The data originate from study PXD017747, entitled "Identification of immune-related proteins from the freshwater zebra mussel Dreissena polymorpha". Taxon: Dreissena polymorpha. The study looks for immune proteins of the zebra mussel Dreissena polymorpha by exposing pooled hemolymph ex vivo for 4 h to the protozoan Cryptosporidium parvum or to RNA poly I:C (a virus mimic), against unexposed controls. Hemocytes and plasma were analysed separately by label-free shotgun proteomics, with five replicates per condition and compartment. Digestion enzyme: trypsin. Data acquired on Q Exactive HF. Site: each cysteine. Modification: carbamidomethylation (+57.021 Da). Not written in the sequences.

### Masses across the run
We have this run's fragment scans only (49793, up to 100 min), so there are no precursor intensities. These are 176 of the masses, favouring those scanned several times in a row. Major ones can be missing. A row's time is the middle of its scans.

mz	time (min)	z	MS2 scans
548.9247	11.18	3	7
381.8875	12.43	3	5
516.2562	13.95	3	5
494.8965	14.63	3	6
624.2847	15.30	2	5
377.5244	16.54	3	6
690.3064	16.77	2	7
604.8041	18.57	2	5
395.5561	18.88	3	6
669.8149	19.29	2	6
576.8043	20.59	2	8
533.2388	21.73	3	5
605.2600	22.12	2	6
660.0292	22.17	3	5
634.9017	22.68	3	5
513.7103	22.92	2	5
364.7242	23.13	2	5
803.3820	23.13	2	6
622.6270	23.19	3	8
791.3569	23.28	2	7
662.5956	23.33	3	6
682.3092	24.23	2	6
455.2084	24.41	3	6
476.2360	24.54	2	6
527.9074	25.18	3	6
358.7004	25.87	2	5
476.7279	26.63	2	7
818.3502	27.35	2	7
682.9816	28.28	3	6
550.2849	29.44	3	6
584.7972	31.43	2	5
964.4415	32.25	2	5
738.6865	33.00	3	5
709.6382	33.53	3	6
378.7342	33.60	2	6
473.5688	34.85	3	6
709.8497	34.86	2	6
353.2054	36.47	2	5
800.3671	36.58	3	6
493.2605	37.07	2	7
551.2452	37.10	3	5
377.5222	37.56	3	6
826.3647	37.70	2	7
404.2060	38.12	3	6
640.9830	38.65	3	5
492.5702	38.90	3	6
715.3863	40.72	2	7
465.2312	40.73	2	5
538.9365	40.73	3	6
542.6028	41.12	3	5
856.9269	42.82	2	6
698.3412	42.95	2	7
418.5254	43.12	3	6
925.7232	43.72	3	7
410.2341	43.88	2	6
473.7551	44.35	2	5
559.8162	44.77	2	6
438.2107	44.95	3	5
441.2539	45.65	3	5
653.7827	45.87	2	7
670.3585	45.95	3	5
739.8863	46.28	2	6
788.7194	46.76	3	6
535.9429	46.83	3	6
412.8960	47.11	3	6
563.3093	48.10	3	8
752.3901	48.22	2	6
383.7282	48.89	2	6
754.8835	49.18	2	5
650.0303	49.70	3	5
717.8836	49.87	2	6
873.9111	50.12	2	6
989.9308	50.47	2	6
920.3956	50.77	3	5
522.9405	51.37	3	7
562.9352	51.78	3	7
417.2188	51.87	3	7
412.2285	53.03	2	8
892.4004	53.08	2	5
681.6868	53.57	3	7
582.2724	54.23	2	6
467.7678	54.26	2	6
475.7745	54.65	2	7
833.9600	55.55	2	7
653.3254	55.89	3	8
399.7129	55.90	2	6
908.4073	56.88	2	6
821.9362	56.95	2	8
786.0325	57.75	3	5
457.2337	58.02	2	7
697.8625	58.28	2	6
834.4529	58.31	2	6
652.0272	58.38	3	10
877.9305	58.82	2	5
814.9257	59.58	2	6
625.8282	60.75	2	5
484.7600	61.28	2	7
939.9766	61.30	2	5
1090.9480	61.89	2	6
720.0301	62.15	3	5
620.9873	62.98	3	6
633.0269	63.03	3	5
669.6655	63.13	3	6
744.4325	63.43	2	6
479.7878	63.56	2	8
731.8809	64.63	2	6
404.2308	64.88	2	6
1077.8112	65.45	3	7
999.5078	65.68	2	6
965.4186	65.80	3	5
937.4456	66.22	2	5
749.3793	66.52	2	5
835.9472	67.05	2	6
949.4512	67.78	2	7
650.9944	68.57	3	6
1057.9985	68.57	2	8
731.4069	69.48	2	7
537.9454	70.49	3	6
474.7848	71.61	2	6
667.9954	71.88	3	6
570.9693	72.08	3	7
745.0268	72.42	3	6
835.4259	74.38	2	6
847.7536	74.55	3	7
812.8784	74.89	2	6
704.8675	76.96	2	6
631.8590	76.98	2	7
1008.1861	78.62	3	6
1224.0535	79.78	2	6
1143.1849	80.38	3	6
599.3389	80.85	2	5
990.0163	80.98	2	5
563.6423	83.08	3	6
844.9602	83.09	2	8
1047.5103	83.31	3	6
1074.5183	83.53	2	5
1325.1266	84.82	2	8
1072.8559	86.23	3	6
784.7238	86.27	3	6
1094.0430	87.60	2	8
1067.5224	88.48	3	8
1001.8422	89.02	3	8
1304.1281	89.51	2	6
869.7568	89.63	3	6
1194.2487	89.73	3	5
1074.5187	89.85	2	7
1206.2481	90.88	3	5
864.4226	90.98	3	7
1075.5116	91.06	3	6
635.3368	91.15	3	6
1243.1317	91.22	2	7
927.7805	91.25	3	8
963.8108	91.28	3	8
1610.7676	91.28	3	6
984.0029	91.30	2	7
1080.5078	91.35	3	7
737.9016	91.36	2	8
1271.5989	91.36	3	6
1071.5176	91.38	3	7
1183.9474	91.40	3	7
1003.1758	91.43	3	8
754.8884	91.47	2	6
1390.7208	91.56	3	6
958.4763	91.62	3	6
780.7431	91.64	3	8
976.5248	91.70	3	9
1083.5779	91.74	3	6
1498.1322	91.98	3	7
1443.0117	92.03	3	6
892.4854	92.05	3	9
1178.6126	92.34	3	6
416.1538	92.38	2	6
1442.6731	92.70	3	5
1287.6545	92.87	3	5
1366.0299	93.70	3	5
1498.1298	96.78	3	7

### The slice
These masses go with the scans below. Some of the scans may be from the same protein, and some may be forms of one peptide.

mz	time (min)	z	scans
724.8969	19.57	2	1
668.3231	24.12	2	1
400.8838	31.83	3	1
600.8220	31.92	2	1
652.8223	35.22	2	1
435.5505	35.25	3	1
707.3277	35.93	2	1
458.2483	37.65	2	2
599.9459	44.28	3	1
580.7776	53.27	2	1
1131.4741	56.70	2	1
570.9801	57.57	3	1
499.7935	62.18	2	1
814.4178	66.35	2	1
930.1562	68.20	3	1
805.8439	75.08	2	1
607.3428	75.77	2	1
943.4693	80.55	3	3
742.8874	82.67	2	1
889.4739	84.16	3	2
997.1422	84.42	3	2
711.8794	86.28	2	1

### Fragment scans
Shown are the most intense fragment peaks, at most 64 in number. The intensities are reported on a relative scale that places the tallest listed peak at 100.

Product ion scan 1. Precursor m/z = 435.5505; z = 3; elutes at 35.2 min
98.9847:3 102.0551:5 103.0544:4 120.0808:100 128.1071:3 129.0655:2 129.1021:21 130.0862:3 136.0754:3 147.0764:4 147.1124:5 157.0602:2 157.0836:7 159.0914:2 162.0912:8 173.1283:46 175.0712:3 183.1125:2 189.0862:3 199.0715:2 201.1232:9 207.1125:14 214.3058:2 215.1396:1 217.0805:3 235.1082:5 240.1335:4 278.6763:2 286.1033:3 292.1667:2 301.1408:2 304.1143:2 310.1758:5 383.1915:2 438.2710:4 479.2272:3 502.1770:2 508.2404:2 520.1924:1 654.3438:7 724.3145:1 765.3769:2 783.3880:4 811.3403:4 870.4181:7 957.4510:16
Leading candidate: FSISSESEKYK - 99%
From: Fibrinogen C-terminal domain-containing protein (DPMN_157166, A0A9D4EEY0)
What each peak is:
102.06 → imm. E
120.08 → imm. F
129.10 → y1-H2O
130.09 → y1-NH3
136.08 → imm. Y
147.08 → y2-NH3++
147.11 → y1
157.06 → internal SS-H2O
173.13 → internal SI-CO
175.07 → internal SS
183.11 → internal SI-H2O
189.09 → internal SE-CO
199.07 → internal SE-H2O
201.12 → internal SI
207.11 → a2
217.08 → internal SE
235.11 → b2
286.10 → internal SSE-H2O
292.17 → y2-H2O
304.11 → internal SSE
310.18 → y2
383.19 → y6-H2O++
438.27 → y3
479.23 → y8++
508.24 → internal SEKY
654.34 → y5
765.38 → y6-H2O
783.39 → y6
870.42 → y7
957.45 → y8

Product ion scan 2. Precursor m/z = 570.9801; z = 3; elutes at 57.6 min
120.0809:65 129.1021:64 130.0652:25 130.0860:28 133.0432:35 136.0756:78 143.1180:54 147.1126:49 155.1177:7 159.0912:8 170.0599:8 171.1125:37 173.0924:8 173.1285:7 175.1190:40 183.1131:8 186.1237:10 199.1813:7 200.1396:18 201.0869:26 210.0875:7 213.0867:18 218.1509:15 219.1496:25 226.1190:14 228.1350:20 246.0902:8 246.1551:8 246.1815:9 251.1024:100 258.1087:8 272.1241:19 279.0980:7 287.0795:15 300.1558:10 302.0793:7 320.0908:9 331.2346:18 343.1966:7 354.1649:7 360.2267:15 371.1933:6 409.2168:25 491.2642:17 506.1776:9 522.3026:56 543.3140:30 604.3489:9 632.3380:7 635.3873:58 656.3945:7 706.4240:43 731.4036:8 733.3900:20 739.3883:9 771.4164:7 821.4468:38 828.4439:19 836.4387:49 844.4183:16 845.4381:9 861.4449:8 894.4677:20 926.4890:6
Leading candidate: VAEAVGIDKGDIPDLAK - 99%
From: ENTH domain-containing protein (DPMN_052383, A0A9D4CLV6)
What each peak is:
129.10 → y1-H2O
130.09 → y1-NH3
143.12 → a2
147.11 → y1
171.11 → b2
200.14 → y2-H2O
218.15 → y2
300.16 → b3
331.23 → y3
343.20 → a4
371.19 → b4
543.31 → y5
656.39 → y6
771.42 → y7
828.44 → y8

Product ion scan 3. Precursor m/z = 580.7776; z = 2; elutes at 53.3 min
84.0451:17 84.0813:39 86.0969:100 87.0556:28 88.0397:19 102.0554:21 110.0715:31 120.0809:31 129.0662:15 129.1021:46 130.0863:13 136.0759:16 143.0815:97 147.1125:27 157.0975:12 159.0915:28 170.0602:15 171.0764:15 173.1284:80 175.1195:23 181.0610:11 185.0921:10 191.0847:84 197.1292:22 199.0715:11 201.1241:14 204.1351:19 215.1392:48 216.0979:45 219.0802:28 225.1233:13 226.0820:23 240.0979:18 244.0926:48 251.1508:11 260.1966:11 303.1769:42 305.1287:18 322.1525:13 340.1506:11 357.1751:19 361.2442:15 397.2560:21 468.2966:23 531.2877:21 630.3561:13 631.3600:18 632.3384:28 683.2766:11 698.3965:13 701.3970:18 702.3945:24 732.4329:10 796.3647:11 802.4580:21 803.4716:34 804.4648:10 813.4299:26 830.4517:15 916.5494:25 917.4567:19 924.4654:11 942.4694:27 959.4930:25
Leading candidate: SMEDMVAHLK - 99%
From: 6-phosphogluconate dehydrogenase, decarboxylating (DPMN_119591, A0A9D4GMA0)
What each peak is:
84.05 → imm. E-H2O
84.08 → imm. K-NH3
86.10 → imm. L/I
88.04 → imm. D
102.06 → imm. E
110.07 → imm. H
129.10 → y1-H2O
130.09 → y1-NH3
147.11 → y1
191.08 → a2
219.08 → b2
260.20 → y2
397.26 → y3
468.30 → y4
698.40 → y6
813.43 → y7
924.47 → y8-H2O
942.47 → y8

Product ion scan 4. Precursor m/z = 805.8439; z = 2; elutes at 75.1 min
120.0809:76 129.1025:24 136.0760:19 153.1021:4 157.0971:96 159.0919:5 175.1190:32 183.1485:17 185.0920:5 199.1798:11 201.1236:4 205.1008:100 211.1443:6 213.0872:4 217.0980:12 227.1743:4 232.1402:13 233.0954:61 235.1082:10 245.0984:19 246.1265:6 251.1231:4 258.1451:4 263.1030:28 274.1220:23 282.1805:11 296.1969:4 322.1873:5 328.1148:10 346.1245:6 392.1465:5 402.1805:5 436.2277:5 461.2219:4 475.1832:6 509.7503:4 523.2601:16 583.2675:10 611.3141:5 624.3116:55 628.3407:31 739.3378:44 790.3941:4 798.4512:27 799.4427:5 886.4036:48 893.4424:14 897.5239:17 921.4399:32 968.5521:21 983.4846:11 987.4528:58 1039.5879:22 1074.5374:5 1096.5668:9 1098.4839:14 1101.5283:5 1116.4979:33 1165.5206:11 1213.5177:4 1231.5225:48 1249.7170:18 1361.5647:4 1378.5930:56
Leading candidate: TMFDETFDTSNFR - 99%
From: Glycogen debranching enzyme central domain-containing protein (DPMN_157307, A0A9D4EHU5)
What each peak is:
120.08 → imm. F
175.12 → y1
205.10 → a2
233.10 → b2
235.11 → internal FD-CO
263.10 → internal FD
322.19 → y2
328.11 → internal DET-H2O
346.12 → internal DET
392.15 → internal FDE
436.23 → y3
523.26 → y4
624.31 → y5
739.34 → y6
886.40 → y7
987.45 → y8
1098.48 → y9-H2O
1116.50 → y9
1213.52 → y10-H2O
1231.52 → y10
1361.56 → y11-NH3
1378.59 → y11

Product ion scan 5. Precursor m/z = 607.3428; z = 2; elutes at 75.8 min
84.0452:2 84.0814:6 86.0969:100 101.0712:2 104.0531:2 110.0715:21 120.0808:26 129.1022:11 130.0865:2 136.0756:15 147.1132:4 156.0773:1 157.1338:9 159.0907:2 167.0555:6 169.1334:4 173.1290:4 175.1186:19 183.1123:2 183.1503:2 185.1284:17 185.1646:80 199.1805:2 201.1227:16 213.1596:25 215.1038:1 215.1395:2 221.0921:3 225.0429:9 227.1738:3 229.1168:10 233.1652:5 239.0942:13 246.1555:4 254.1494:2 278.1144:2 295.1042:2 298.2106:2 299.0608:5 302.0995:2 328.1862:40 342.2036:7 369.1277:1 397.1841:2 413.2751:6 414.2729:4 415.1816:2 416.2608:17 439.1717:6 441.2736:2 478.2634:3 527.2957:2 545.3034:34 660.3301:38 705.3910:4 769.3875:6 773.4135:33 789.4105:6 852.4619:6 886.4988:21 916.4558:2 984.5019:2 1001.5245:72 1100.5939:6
Leading candidate: LVDLLDEGLAR - 99%
From: arginine--tRNA ligase (DPMN_108006, A0A9D4QKG4)
What each peak is:
84.05 → imm. E-H2O
86.10 → imm. L/I
157.13 → internal LA-CO
175.12 → y1
185.13 → internal LA
185.16 → a2
199.18 → internal LL-CO
201.12 → internal DL-CO
213.16 → b2
215.10 → internal VD
227.17 → internal LL
229.12 → internal DL
246.16 → y2
302.10 → internal DEG
328.19 → b3
342.20 → internal DLL
413.28 → a4
415.18 → internal LDEG
416.26 → y4
441.27 → b4
527.30 → y5-H2O
545.30 → y5
660.33 → y6
773.41 → y7
886.50 → y8
984.50 → y9-NH3
1001.52 → y9
1100.59 → y10

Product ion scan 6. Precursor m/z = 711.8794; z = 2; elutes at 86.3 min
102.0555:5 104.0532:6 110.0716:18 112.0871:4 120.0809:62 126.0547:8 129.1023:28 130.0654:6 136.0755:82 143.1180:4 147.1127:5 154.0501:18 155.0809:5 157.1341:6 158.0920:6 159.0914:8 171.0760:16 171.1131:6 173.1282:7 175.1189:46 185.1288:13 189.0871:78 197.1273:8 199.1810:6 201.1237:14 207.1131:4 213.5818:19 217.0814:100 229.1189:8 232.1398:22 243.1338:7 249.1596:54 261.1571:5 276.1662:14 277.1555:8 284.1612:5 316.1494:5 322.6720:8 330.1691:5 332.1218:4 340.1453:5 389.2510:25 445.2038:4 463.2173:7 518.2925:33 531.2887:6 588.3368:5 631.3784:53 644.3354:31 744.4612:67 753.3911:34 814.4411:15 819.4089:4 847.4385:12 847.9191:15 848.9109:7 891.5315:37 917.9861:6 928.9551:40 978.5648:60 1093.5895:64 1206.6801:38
Leading candidate: SELDSFLIEITR - 99%
From: 6-phosphogluconate dehydrogenase, decarboxylating (DPMN_119591, A0A9D4GMA0)
What each peak is:
102.06 → imm. E
112.09 → imm. R-NH3
120.08 → imm. F
158.09 → y1-NH3
175.12 → y1
189.09 → a2
201.12 → internal LD-CO
217.08 → b2
229.12 → internal LD
243.13 → internal EL
276.17 → y2
316.15 → internal LDS
330.17 → b3
389.25 → y3
463.22 → internal LDSF
518.29 → y4
631.38 → y5
744.46 → y6
891.53 → y7
978.56 → y8
1093.59 → y9
1206.68 → y10

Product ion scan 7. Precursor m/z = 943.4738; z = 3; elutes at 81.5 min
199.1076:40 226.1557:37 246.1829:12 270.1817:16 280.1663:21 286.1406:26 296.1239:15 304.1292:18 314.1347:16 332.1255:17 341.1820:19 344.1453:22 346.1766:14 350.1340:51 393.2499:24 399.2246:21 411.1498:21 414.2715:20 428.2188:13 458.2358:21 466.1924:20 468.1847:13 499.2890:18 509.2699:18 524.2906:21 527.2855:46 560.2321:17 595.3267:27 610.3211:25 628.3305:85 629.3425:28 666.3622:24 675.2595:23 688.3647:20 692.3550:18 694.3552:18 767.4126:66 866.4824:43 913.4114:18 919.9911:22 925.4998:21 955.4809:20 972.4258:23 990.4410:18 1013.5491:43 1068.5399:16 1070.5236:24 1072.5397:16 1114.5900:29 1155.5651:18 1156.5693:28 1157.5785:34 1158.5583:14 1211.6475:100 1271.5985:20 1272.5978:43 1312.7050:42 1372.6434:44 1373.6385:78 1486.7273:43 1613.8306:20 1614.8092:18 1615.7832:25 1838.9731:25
Leading candidate: EGYLDDPTVPKDSVTPTFVTAAMFVK - 99%
From: Glucose-6-phosphate 1-dehydrogenase (DPMN_018013, A0A9D4NGH1)
What each peak is:
246.18 → y2
296.12 → internal DPT-H2O
314.13 → internal DPT
332.13 → b3-H2O
341.18 → internal PKD
344.15 → internal LDD
346.18 → internal PTF
350.13 → b3
393.25 → y3
524.29 → y4
527.29 → internal PKDSV
560.23 → b5-H2O
595.33 → y5
628.33 → internal PKDSVT
666.36 → y6
675.26 → b6-H2O
767.41 → y7
866.48 → y8
919.99 → y17++
972.43 → b9-H2O
990.44 → b9
1013.55 → y9
1114.59 → y10
1211.65 → y11
1312.71 → y12
1613.83 → y15
1838.97 → y17
Likely co-fragmented peptide: IGVELTDSNYVLLCMR, 2+, precursor 941.97. Ions: b3 270.18, b4 399.22, y3 466.19, y5 692.36, y8 1068.54, y9 1155.57

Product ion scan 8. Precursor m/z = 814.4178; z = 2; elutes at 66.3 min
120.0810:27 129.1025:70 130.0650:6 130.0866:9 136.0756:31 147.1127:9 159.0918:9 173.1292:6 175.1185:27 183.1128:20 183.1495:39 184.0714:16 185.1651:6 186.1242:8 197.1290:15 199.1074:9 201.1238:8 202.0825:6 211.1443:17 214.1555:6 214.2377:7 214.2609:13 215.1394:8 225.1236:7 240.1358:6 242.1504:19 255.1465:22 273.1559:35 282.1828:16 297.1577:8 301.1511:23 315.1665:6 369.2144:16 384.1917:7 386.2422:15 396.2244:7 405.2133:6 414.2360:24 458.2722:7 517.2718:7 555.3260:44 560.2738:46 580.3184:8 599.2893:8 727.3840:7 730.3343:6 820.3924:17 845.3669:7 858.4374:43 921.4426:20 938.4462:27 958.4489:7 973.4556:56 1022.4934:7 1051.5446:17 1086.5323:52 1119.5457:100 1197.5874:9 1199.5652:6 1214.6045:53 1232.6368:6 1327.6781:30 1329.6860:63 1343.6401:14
Leading candidate: VGKEYISALFDETR - 90%
From: Peptidase M16 C-terminal domain-containing protein (DPMN_154499, A0A9D4J5S5)
What each peak is:
120.08 → imm. F
129.10 → a2
136.08 → imm. Y
175.12 → y1
297.16 → internal GKE-H2O
315.17 → internal GKE
386.24 → a4
396.22 → b4-H2O
405.21 → y3
414.24 → b4
517.27 → y9-H2O++
560.27 → b5-NH3
599.29 → y10-NH3++
727.38 → y12-H2O++
921.44 → y8-NH3
938.45 → y8
1051.54 → y9
1197.59 → y10-NH3
1214.60 → y10
1343.64 → y11

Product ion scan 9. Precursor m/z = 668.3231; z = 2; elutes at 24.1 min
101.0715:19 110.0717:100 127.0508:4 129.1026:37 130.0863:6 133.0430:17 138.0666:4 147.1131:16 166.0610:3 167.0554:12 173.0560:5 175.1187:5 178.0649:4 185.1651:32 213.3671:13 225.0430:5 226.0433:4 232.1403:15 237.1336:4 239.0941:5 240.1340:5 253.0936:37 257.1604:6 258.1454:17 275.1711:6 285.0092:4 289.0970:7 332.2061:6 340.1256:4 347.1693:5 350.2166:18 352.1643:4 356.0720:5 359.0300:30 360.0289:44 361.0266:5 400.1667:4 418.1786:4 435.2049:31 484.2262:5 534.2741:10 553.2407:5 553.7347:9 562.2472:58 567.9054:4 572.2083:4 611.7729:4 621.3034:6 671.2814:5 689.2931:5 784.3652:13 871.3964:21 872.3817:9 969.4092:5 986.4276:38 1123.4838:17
Leading candidate: LVHDSYSVCQK - 99%
From: Fibrinogen C-terminal domain-containing protein (DPMN_157166, A0A9D4EEY0)
What each peak is:
101.07 → imm. Q
110.07 → imm. H
129.10 → y1-H2O
130.09 → y1-NH3
133.04 → imm. C(cam)
147.11 → y1
185.17 → a2
237.13 → internal VH
253.09 → internal HD
257.16 → y2-H2O
258.15 → y2-NH3
275.17 → y2
289.10 → internal CQ
332.21 → b3-H2O
340.13 → internal HDS
350.22 → b3
352.16 → internal VHD
418.18 → y3-NH3
435.20 → y3
534.27 → y4
553.24 → y9-H2O++
553.73 → y9-NH3++
562.25 → y9++
611.77 → y10++
621.30 → y5
784.37 → y6
871.40 → y7
969.41 → y8-NH3
986.43 → y8
1123.48 → y9

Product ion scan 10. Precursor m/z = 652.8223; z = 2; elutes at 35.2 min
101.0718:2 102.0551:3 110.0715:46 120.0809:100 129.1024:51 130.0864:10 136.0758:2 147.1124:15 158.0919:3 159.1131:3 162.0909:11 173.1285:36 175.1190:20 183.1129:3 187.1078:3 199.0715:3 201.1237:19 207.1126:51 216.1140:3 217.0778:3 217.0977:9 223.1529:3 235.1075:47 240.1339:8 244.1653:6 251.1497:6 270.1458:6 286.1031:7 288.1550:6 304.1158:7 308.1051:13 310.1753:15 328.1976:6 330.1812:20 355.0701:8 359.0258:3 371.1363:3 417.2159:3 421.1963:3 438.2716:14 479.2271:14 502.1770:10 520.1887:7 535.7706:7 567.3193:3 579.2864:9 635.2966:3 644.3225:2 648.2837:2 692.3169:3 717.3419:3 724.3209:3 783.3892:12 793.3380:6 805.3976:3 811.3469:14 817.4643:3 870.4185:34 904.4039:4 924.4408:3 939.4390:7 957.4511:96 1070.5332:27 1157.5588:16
Same neutral mass as scan 1, at another charge and at about the same time. Shared peaks include that scan's b2, y1, y2, y3, y6, y7, y8 and y8++.
Leading candidate: FSISSESEKYK - 99%
From: Fibrinogen C-terminal domain-containing protein (DPMN_157166, A0A9D4EEY0)
What each peak is:
102.06 → imm. E
120.08 → imm. F
129.10 → y1-H2O
130.09 → y1-NH3
136.08 → imm. Y
147.11 → y1
173.13 → internal SI-CO
183.11 → internal SI-H2O
201.12 → internal SI
207.11 → a2
217.10 → b2-H2O
235.11 → b2
270.15 → internal SIS-H2O
286.10 → internal SSE-H2O
288.16 → internal SIS
304.12 → internal SSE
310.18 → y2
330.18 → b3-H2O
417.22 → b4-H2O
438.27 → y3
479.23 → y8++
535.77 → y9++
579.29 → y10++
783.39 → y6
870.42 → y7
939.44 → y8-H2O
957.45 → y8
1070.53 → y9
1157.56 → y10

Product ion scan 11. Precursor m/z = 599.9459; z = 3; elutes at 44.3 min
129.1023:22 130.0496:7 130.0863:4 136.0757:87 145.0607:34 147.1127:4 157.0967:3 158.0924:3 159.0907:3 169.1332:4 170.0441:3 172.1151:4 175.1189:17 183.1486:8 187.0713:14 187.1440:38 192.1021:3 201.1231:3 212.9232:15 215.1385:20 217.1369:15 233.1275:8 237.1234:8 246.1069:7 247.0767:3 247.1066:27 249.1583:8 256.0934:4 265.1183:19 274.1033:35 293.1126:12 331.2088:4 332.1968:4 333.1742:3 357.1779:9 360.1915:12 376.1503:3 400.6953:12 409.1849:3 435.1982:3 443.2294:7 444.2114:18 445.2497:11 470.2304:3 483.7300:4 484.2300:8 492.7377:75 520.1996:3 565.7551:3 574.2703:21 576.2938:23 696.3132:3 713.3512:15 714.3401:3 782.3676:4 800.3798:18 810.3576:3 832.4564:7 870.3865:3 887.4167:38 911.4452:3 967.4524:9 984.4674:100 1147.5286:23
Leading candidate: SGEYTIYPSSHMNGVR - 99%
From: Fibrinogen C-terminal domain-containing protein (DPMN_157166, A0A9D4EEY0)
What each peak is:
129.10 → internal GV-CO
136.08 → imm. Y
145.06 → b2
157.10 → internal GV
158.09 → y1-NH3
175.12 → y1
187.07 → internal GE
187.14 → internal TI-CO
215.14 → internal TI
237.12 → internal YT-CO
246.11 → a3
247.11 → internal YT-H2O
256.09 → b3-H2O
265.12 → internal YT
274.10 → b3
293.11 → internal EY
331.21 → y3
357.18 → y6++
400.70 → y7++
409.18 → internal PSSH
444.21 → y8++
445.25 → y4
483.73 → y9-H2O++
492.74 → y9++
520.20 → b5-H2O
565.76 → y10-NH3++
574.27 → y10++
576.29 → y5
713.35 → y6
782.37 → y7-H2O
800.38 → y7
870.39 → y8-NH3
887.42 → y8
984.47 → y9
1147.53 → y10

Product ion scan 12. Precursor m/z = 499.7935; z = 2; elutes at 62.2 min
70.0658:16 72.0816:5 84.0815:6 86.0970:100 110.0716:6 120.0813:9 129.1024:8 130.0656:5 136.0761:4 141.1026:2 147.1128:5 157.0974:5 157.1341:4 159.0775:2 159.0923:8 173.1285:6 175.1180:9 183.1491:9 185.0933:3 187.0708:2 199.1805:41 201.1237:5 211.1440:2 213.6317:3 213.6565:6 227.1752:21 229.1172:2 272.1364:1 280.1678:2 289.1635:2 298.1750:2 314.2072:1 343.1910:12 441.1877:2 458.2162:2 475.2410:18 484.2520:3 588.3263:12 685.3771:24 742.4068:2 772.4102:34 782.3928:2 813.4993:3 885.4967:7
Leading candidate: ILSPIWNR - 99%
From: Glucose-6-phosphate 1-dehydrogenase (DPMN_018013, A0A9D4NGH1)
What each peak is:
70.07 → imm. P
86.10 → imm. L/I
157.10 → internal SP-CO
159.09 → imm. W
173.13 → internal LS-CO
175.12 → y1
183.15 → internal PI-CO
185.09 → internal SP
199.18 → a2
201.12 → internal LS
211.14 → internal PI
227.18 → b2
272.14 → y2-NH3
280.17 → internal LSP-H2O
289.16 → y2
298.18 → internal LSP
314.21 → b3
343.19 → y5++
458.22 → y3-NH3
475.24 → y3
484.25 → internal SPIW
588.33 → y4
685.38 → y5
772.41 → y6
885.50 → y7

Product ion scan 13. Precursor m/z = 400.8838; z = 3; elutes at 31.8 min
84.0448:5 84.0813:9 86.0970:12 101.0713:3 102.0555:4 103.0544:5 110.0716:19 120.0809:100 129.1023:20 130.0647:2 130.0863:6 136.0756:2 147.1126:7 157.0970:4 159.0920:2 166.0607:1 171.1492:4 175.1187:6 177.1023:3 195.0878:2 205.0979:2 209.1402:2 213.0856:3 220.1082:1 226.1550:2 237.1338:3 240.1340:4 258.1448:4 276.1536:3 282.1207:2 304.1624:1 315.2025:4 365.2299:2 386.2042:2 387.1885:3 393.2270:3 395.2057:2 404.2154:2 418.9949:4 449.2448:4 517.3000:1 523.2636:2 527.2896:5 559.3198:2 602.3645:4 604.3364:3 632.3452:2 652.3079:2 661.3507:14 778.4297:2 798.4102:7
Leading candidate: FGVVHGSIQEK - 99%
From: Coactosin-like protein (DPMN_149713, A0A9D4J1C8)
What each peak is:
84.04 → imm. E-H2O
84.08 → imm. K-NH3
86.10 → imm. L/I
101.07 → imm. Q
102.06 → imm. E
110.07 → imm. H
120.08 → imm. F
129.10 → y1-H2O
130.09 → y1-NH3
147.11 → y1
157.10 → internal GV
177.10 → a2
195.09 → internal HG
205.10 → b2
209.14 → internal VH-CO
237.13 → internal VH
258.14 → y2-H2O
276.15 → y2
282.12 → internal HGS
304.16 → b3
386.20 → y3-H2O
387.19 → y3-NH3
393.23 → internal GVVH
395.21 → p-NH3+++
404.22 → y3
449.24 → y8++
517.30 → y4
527.29 → y10++
604.34 → y5
661.35 → y6
798.41 → y7

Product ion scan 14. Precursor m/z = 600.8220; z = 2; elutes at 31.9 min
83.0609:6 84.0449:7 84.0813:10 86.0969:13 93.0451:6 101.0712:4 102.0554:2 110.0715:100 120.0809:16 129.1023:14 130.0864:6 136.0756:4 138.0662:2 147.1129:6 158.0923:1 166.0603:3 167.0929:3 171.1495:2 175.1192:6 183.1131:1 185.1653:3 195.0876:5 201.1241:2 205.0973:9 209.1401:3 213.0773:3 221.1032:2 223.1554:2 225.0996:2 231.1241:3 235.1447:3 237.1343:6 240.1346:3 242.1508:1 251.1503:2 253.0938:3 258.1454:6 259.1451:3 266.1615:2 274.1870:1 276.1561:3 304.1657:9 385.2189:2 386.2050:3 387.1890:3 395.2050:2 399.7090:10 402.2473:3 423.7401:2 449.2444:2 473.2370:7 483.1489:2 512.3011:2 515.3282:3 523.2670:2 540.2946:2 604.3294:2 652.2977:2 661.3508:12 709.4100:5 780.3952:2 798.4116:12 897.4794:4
Same neutral mass as scan 13, at another charge and at about the same time. Shared peaks include scan 13's b2, b3, y1, y2, y5, y6, y7 and y8++.
Leading candidate: FGVVHGSIQEK - 99%
From: Coactosin-like protein (DPMN_149713, A0A9D4J1C8)
What each peak is:
84.04 → imm. E-H2O
84.08 → imm. K-NH3
86.10 → imm. L/I
101.07 → imm. Q
102.06 → imm. E
110.07 → imm. H
120.08 → imm. F
129.10 → y1-H2O
130.09 → y1-NH3
147.11 → y1
167.09 → internal HG-CO
183.11 → internal SI-H2O
195.09 → internal HG
201.12 → internal SI
205.10 → b2
209.14 → internal VH-CO
237.13 → internal VH
242.15 → internal IQ
258.15 → y2-H2O
276.16 → y2
304.17 → b3
386.21 → y3-H2O
387.19 → y3-NH3
395.21 → internal HGSI
399.71 → y7++
449.24 → y8++
512.30 → a5
540.29 → b5
604.33 → y5
661.35 → y6
780.40 → y7-H2O
798.41 → y7
897.48 → y8

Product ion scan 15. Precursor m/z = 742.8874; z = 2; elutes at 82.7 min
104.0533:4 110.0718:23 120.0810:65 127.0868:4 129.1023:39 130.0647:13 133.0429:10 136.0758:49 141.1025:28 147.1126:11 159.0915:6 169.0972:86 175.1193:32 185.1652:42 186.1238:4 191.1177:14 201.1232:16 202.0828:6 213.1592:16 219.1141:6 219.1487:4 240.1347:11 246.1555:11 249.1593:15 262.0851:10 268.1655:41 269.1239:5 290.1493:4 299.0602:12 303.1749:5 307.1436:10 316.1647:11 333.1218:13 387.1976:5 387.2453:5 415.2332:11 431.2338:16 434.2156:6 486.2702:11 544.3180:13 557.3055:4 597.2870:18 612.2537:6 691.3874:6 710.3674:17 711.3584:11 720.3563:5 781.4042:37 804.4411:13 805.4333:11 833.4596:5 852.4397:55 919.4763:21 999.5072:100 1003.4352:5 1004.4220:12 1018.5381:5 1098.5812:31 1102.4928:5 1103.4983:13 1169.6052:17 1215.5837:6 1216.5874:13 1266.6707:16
Leading candidate: TVWVPKNCLPDR - 99%
From: Uncharacterized protein (DPMN_075777, A0A9D3YHW4)
What each peak is:
133.04 → imm. C(cam)
159.09 → imm. W
175.12 → y1
201.12 → b2
290.15 → y2
387.20 → b3
486.27 → b4
999.51 → y8
1098.58 → b9

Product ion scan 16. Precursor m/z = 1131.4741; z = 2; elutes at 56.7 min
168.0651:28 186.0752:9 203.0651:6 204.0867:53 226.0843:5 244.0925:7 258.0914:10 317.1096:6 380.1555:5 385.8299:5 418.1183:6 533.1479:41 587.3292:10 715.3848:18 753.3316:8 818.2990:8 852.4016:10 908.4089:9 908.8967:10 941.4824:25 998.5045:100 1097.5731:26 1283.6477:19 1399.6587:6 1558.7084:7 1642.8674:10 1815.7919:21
Leading candidate: SDNEPCCDWVGPEGAGHFVK with an M+1 precursor - 99%
From: 6-phosphogluconate dehydrogenase, decarboxylating (DPMN_119591, A0A9D4GMA0)
What each peak is:
203.07 → b2
244.09 → internal NE
258.09 → internal PC
317.11 → b3
418.12 → internal PCC
533.15 → internal PCCD
587.33 → y5
715.38 → y7
818.30 → internal PCCDWV
941.48 → y9
998.50 → y10
1097.57 → y11
1283.65 → y12
1558.71 → y14
1815.79 → y16

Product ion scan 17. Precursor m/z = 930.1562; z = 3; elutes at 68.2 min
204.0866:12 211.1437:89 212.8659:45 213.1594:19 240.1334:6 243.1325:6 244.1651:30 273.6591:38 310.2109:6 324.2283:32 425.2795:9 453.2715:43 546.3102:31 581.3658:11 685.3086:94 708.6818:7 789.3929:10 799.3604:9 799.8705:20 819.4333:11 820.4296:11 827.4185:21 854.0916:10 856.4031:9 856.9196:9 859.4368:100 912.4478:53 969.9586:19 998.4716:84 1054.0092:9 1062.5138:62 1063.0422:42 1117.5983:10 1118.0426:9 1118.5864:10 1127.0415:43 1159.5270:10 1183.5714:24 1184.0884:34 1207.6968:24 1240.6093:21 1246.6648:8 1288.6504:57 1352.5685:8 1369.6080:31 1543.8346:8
Leading candidate: LVPLLEKGDIIIDGGNSEYTDTNRR - 90%
From: 6-phosphogluconate dehydrogenase, decarboxylating (DPMN_119591, A0A9D4GMA0)
What each peak is:
211.14 → internal PL
213.16 → b2
243.13 → internal LE
273.66 → y4++
310.21 → b3
324.23 → internal PLL
453.27 → internal PLLE
546.31 → y4
581.37 → internal PLLEK
685.31 → y12++
799.36 → y14++
859.44 → y23+++
912.45 → y16++
969.96 → y17++
998.47 → y18++
1054.01 → y19-NH3++
1062.51 → y19++
1118.04 → y20-H2O++
1127.04 → y20++
1183.57 → y21++
1288.65 → y23++
1369.61 → y12

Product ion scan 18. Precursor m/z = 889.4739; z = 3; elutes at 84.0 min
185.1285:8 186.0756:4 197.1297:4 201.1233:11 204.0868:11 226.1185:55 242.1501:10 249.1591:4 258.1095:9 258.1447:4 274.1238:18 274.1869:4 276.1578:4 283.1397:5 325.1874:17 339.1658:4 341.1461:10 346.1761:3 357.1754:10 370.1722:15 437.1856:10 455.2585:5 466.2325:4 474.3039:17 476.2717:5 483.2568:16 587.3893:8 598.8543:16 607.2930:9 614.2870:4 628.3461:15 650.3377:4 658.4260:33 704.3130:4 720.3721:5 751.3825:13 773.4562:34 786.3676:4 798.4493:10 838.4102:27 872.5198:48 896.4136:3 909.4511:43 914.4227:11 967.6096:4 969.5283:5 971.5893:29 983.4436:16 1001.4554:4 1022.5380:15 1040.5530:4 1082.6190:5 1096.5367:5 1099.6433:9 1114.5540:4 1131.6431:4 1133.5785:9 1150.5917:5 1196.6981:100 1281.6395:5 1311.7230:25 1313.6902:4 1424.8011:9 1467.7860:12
Leading candidate: SGPQISSEGASIQIDPQVVDAISLVR - 99%
From: Coactosin-like protein (DPMN_149713, A0A9D4J1C8)
What each peak is:
185.13 → internal AI
201.12 → internal IS
226.12 → internal PQ
242.15 → internal QI
258.11 → internal EGA
274.19 → y2
283.14 → internal GPQ
325.19 → internal PQV
341.15 → internal DPQ
357.18 → internal QID
370.17 → b4
455.26 → a5
466.23 → b5-NH3
474.30 → y4
483.26 → b5
587.39 → y5
598.85 → y11++
658.43 → y6
773.46 → y7
786.37 → b8
872.52 → y8
896.41 → b10-H2O
914.42 → b10
971.59 → y9
983.44 → b11-H2O
1001.46 → b11
1040.55 → y20-NH3++
1082.62 → y10-NH3
1096.54 → b12-H2O
1099.64 → y10
1196.70 → y11
1311.72 → y12
1424.80 → y13

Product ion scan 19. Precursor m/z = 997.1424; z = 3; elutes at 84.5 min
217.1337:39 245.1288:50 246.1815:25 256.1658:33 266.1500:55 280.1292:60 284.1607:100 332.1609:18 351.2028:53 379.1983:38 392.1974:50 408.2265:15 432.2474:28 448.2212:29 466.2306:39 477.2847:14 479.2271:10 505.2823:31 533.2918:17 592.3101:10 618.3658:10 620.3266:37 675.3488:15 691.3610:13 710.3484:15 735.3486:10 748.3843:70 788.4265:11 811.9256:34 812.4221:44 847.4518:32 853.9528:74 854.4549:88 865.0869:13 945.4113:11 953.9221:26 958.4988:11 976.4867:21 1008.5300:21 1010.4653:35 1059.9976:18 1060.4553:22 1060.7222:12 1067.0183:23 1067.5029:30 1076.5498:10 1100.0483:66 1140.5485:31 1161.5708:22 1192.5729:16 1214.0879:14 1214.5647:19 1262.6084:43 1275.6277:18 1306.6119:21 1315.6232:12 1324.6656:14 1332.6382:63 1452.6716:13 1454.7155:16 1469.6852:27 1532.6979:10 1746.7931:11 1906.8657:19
Leading candidate: no reliable match

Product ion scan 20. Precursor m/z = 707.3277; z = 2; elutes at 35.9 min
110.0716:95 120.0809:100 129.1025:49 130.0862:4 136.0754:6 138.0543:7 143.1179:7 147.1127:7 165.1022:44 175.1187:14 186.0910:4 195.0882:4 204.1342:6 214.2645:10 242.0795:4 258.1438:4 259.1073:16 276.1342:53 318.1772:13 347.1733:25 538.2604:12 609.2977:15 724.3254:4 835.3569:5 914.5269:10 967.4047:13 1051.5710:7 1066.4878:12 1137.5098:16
Leading candidate: FQAVDQDAGYNGK with an M+1 precursor - 99%
From: Cadherin domain-containing protein (DPMN_104287, A0A9D4HBP7)
What each peak is:
120.08 → imm. F
129.10 → y1-H2O
130.09 → y1-NH3
136.08 → imm. Y
147.11 → y1
204.13 → y2
259.11 → b2-NH3
276.13 → b2
318.18 → y3
347.17 → b3
538.26 → y5
609.30 → y6
724.33 → y7
835.36 → y8-NH3
967.40 → y9
1066.49 → y10
1137.51 → y11

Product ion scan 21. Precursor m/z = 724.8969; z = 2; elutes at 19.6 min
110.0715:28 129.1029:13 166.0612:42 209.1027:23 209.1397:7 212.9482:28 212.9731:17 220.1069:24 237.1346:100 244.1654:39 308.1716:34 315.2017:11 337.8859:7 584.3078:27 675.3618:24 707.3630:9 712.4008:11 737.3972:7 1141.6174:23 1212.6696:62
Leading candidate: VHASTQLKGPDAPK - 99%
From: 6-phosphogluconate dehydrogenase, decarboxylating (DPMN_119591, A0A9D4GMA0)
What each peak is:
110.07 → imm. H
129.10 → y1-H2O
209.10 → internal HA
209.14 → a2
237.13 → b2
244.17 → y2
308.17 → b3
315.20 → y3
584.31 → y6
675.36 → y13++
712.40 → y7
737.40 → b7
1141.62 → y11
1212.67 → y12

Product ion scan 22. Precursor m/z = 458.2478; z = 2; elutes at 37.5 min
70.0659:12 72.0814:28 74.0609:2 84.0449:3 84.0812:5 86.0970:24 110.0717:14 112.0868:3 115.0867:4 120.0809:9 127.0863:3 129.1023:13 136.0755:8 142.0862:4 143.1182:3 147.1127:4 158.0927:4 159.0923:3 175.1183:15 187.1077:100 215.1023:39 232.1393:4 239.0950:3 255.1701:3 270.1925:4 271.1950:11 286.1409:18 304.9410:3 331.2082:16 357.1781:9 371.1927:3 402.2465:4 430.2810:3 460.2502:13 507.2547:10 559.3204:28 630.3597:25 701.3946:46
Leading candidate: DVAVAEVGR - 75%; DVAAVEVGR - 25%
From: Uncharacterized protein (DPMN_120242, A0A9D4GJD9), if the peptide is right
What each peak is for the first candidate:
72.08 → imm. V
84.04 → imm. E-H2O
112.09 → imm. R-NH3
158.09 → y1-NH3
175.12 → y1
187.11 → a2
215.10 → b2
232.14 → y2
286.14 → b3
331.21 → y3
357.18 → internal AEVG
371.19 → internal AVAE
460.25 → y4
630.36 → y6
701.39 → y7

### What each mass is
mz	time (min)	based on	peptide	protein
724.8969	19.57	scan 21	VHASTQLKGPDAPK	6-phosphogluconate dehydrogenase, decarboxylating (A0A9D4GMA0)
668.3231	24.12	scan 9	LVHDSYSVCQK	Fibrinogen C-terminal domain-containing protein (A0A9D4EEY0)
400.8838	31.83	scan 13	FGVVHGSIQEK	Coactosin-like protein (A0A9D4J1C8)
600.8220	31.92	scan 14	FGVVHGSIQEK	Coactosin-like protein (A0A9D4J1C8)
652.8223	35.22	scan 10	FSISSESEKYK	Fibrinogen C-terminal domain-containing protein (A0A9D4EEY0)
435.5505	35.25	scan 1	FSISSESEKYK	Fibrinogen C-terminal domain-containing protein (A0A9D4EEY0)
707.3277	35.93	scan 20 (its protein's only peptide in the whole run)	FQAVDQDAGYNGK with an M+1 precursor	Cadherin domain-containing protein (A0A9D4HBP7) (rests on one peptide)
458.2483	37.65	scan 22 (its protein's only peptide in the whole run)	DVAVAEVGR (uncertain)	Uncharacterized protein (A0A9D4GJD9), if the peptide is right (rests on one peptide)
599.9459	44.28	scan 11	SGEYTIYPSSHMNGVR	Fibrinogen C-terminal domain-containing protein (A0A9D4EEY0)
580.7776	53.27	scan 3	SMEDMVAHLK	6-phosphogluconate dehydrogenase, decarboxylating (A0A9D4GMA0)
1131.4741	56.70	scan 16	SDNEPCCDWVGPEGAGHFVK with an M+1 precursor	6-phosphogluconate dehydrogenase, decarboxylating (A0A9D4GMA0)
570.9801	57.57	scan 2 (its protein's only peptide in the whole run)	VAEAVGIDKGDIPDLAK	ENTH domain-containing protein (A0A9D4CLV6) (rests on one peptide)
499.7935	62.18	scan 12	ILSPIWNR	Glucose-6-phosphate 1-dehydrogenase (A0A9D4NGH1)
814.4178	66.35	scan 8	VGKEYISALFDETR	Peptidase M16 C-terminal domain-containing protein (A0A9D4J5S5)
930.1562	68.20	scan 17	LVPLLEKGDIIIDGGNSEYTDTNRR	6-phosphogluconate dehydrogenase, decarboxylating (A0A9D4GMA0)
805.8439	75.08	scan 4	TMFDETFDTSNFR	Glycogen debranching enzyme central domain-containing protein (A0A9D4EHU5)
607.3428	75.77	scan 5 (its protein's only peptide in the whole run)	LVDLLDEGLAR	arginine--tRNA ligase (A0A9D4QKG4) (rests on one peptide)
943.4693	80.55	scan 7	EGYLDDPTVPKDSVTPTFVTAAMFVK	Glucose-6-phosphate 1-dehydrogenase (A0A9D4NGH1)
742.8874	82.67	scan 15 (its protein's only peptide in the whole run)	TVWVPKNCLPDR	Uncharacterized protein (A0A9D3YHW4) (rests on one peptide)
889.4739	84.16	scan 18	SGPQISSEGASIQIDPQVVDAISLVR	Coactosin-like protein (A0A9D4J1C8)
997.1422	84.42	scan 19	unlabelled	-
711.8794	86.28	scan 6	SELDSFLIEITR	6-phosphogluconate dehydrogenase, decarboxylating (A0A9D4GMA0)

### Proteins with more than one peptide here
- Scans 1, 9, 10 and 11: 3 peptides of Fibrinogen C-terminal domain-containing protein (DPMN_157166, A0A9D4EEY0). These scans cover residues 193-203, 274-289 and 369-379 of its 471 residues.
- Scans 3, 6, 16, 17 and 21: 5 peptides of 6-phosphogluconate dehydrogenase, decarboxylating (DPMN_119591, A0A9D4GMA0). These scans cover residues 59-68, 90-114, 166-185, 227-238 and 299-312 of its 484 residues.
- Scans 7 and 12: 2 peptides of Glucose-6-phosphate 1-dehydrogenase (DPMN_018013, A0A9D4NGH1). These scans cover residues 229-236 and 329-354 of its 525 residues.
- Scans 13, 14 and 18: 2 peptides of Coactosin-like protein (DPMN_149713, A0A9D4J1C8). These scans cover residues 100-110 and 171-196 of its 323 residues.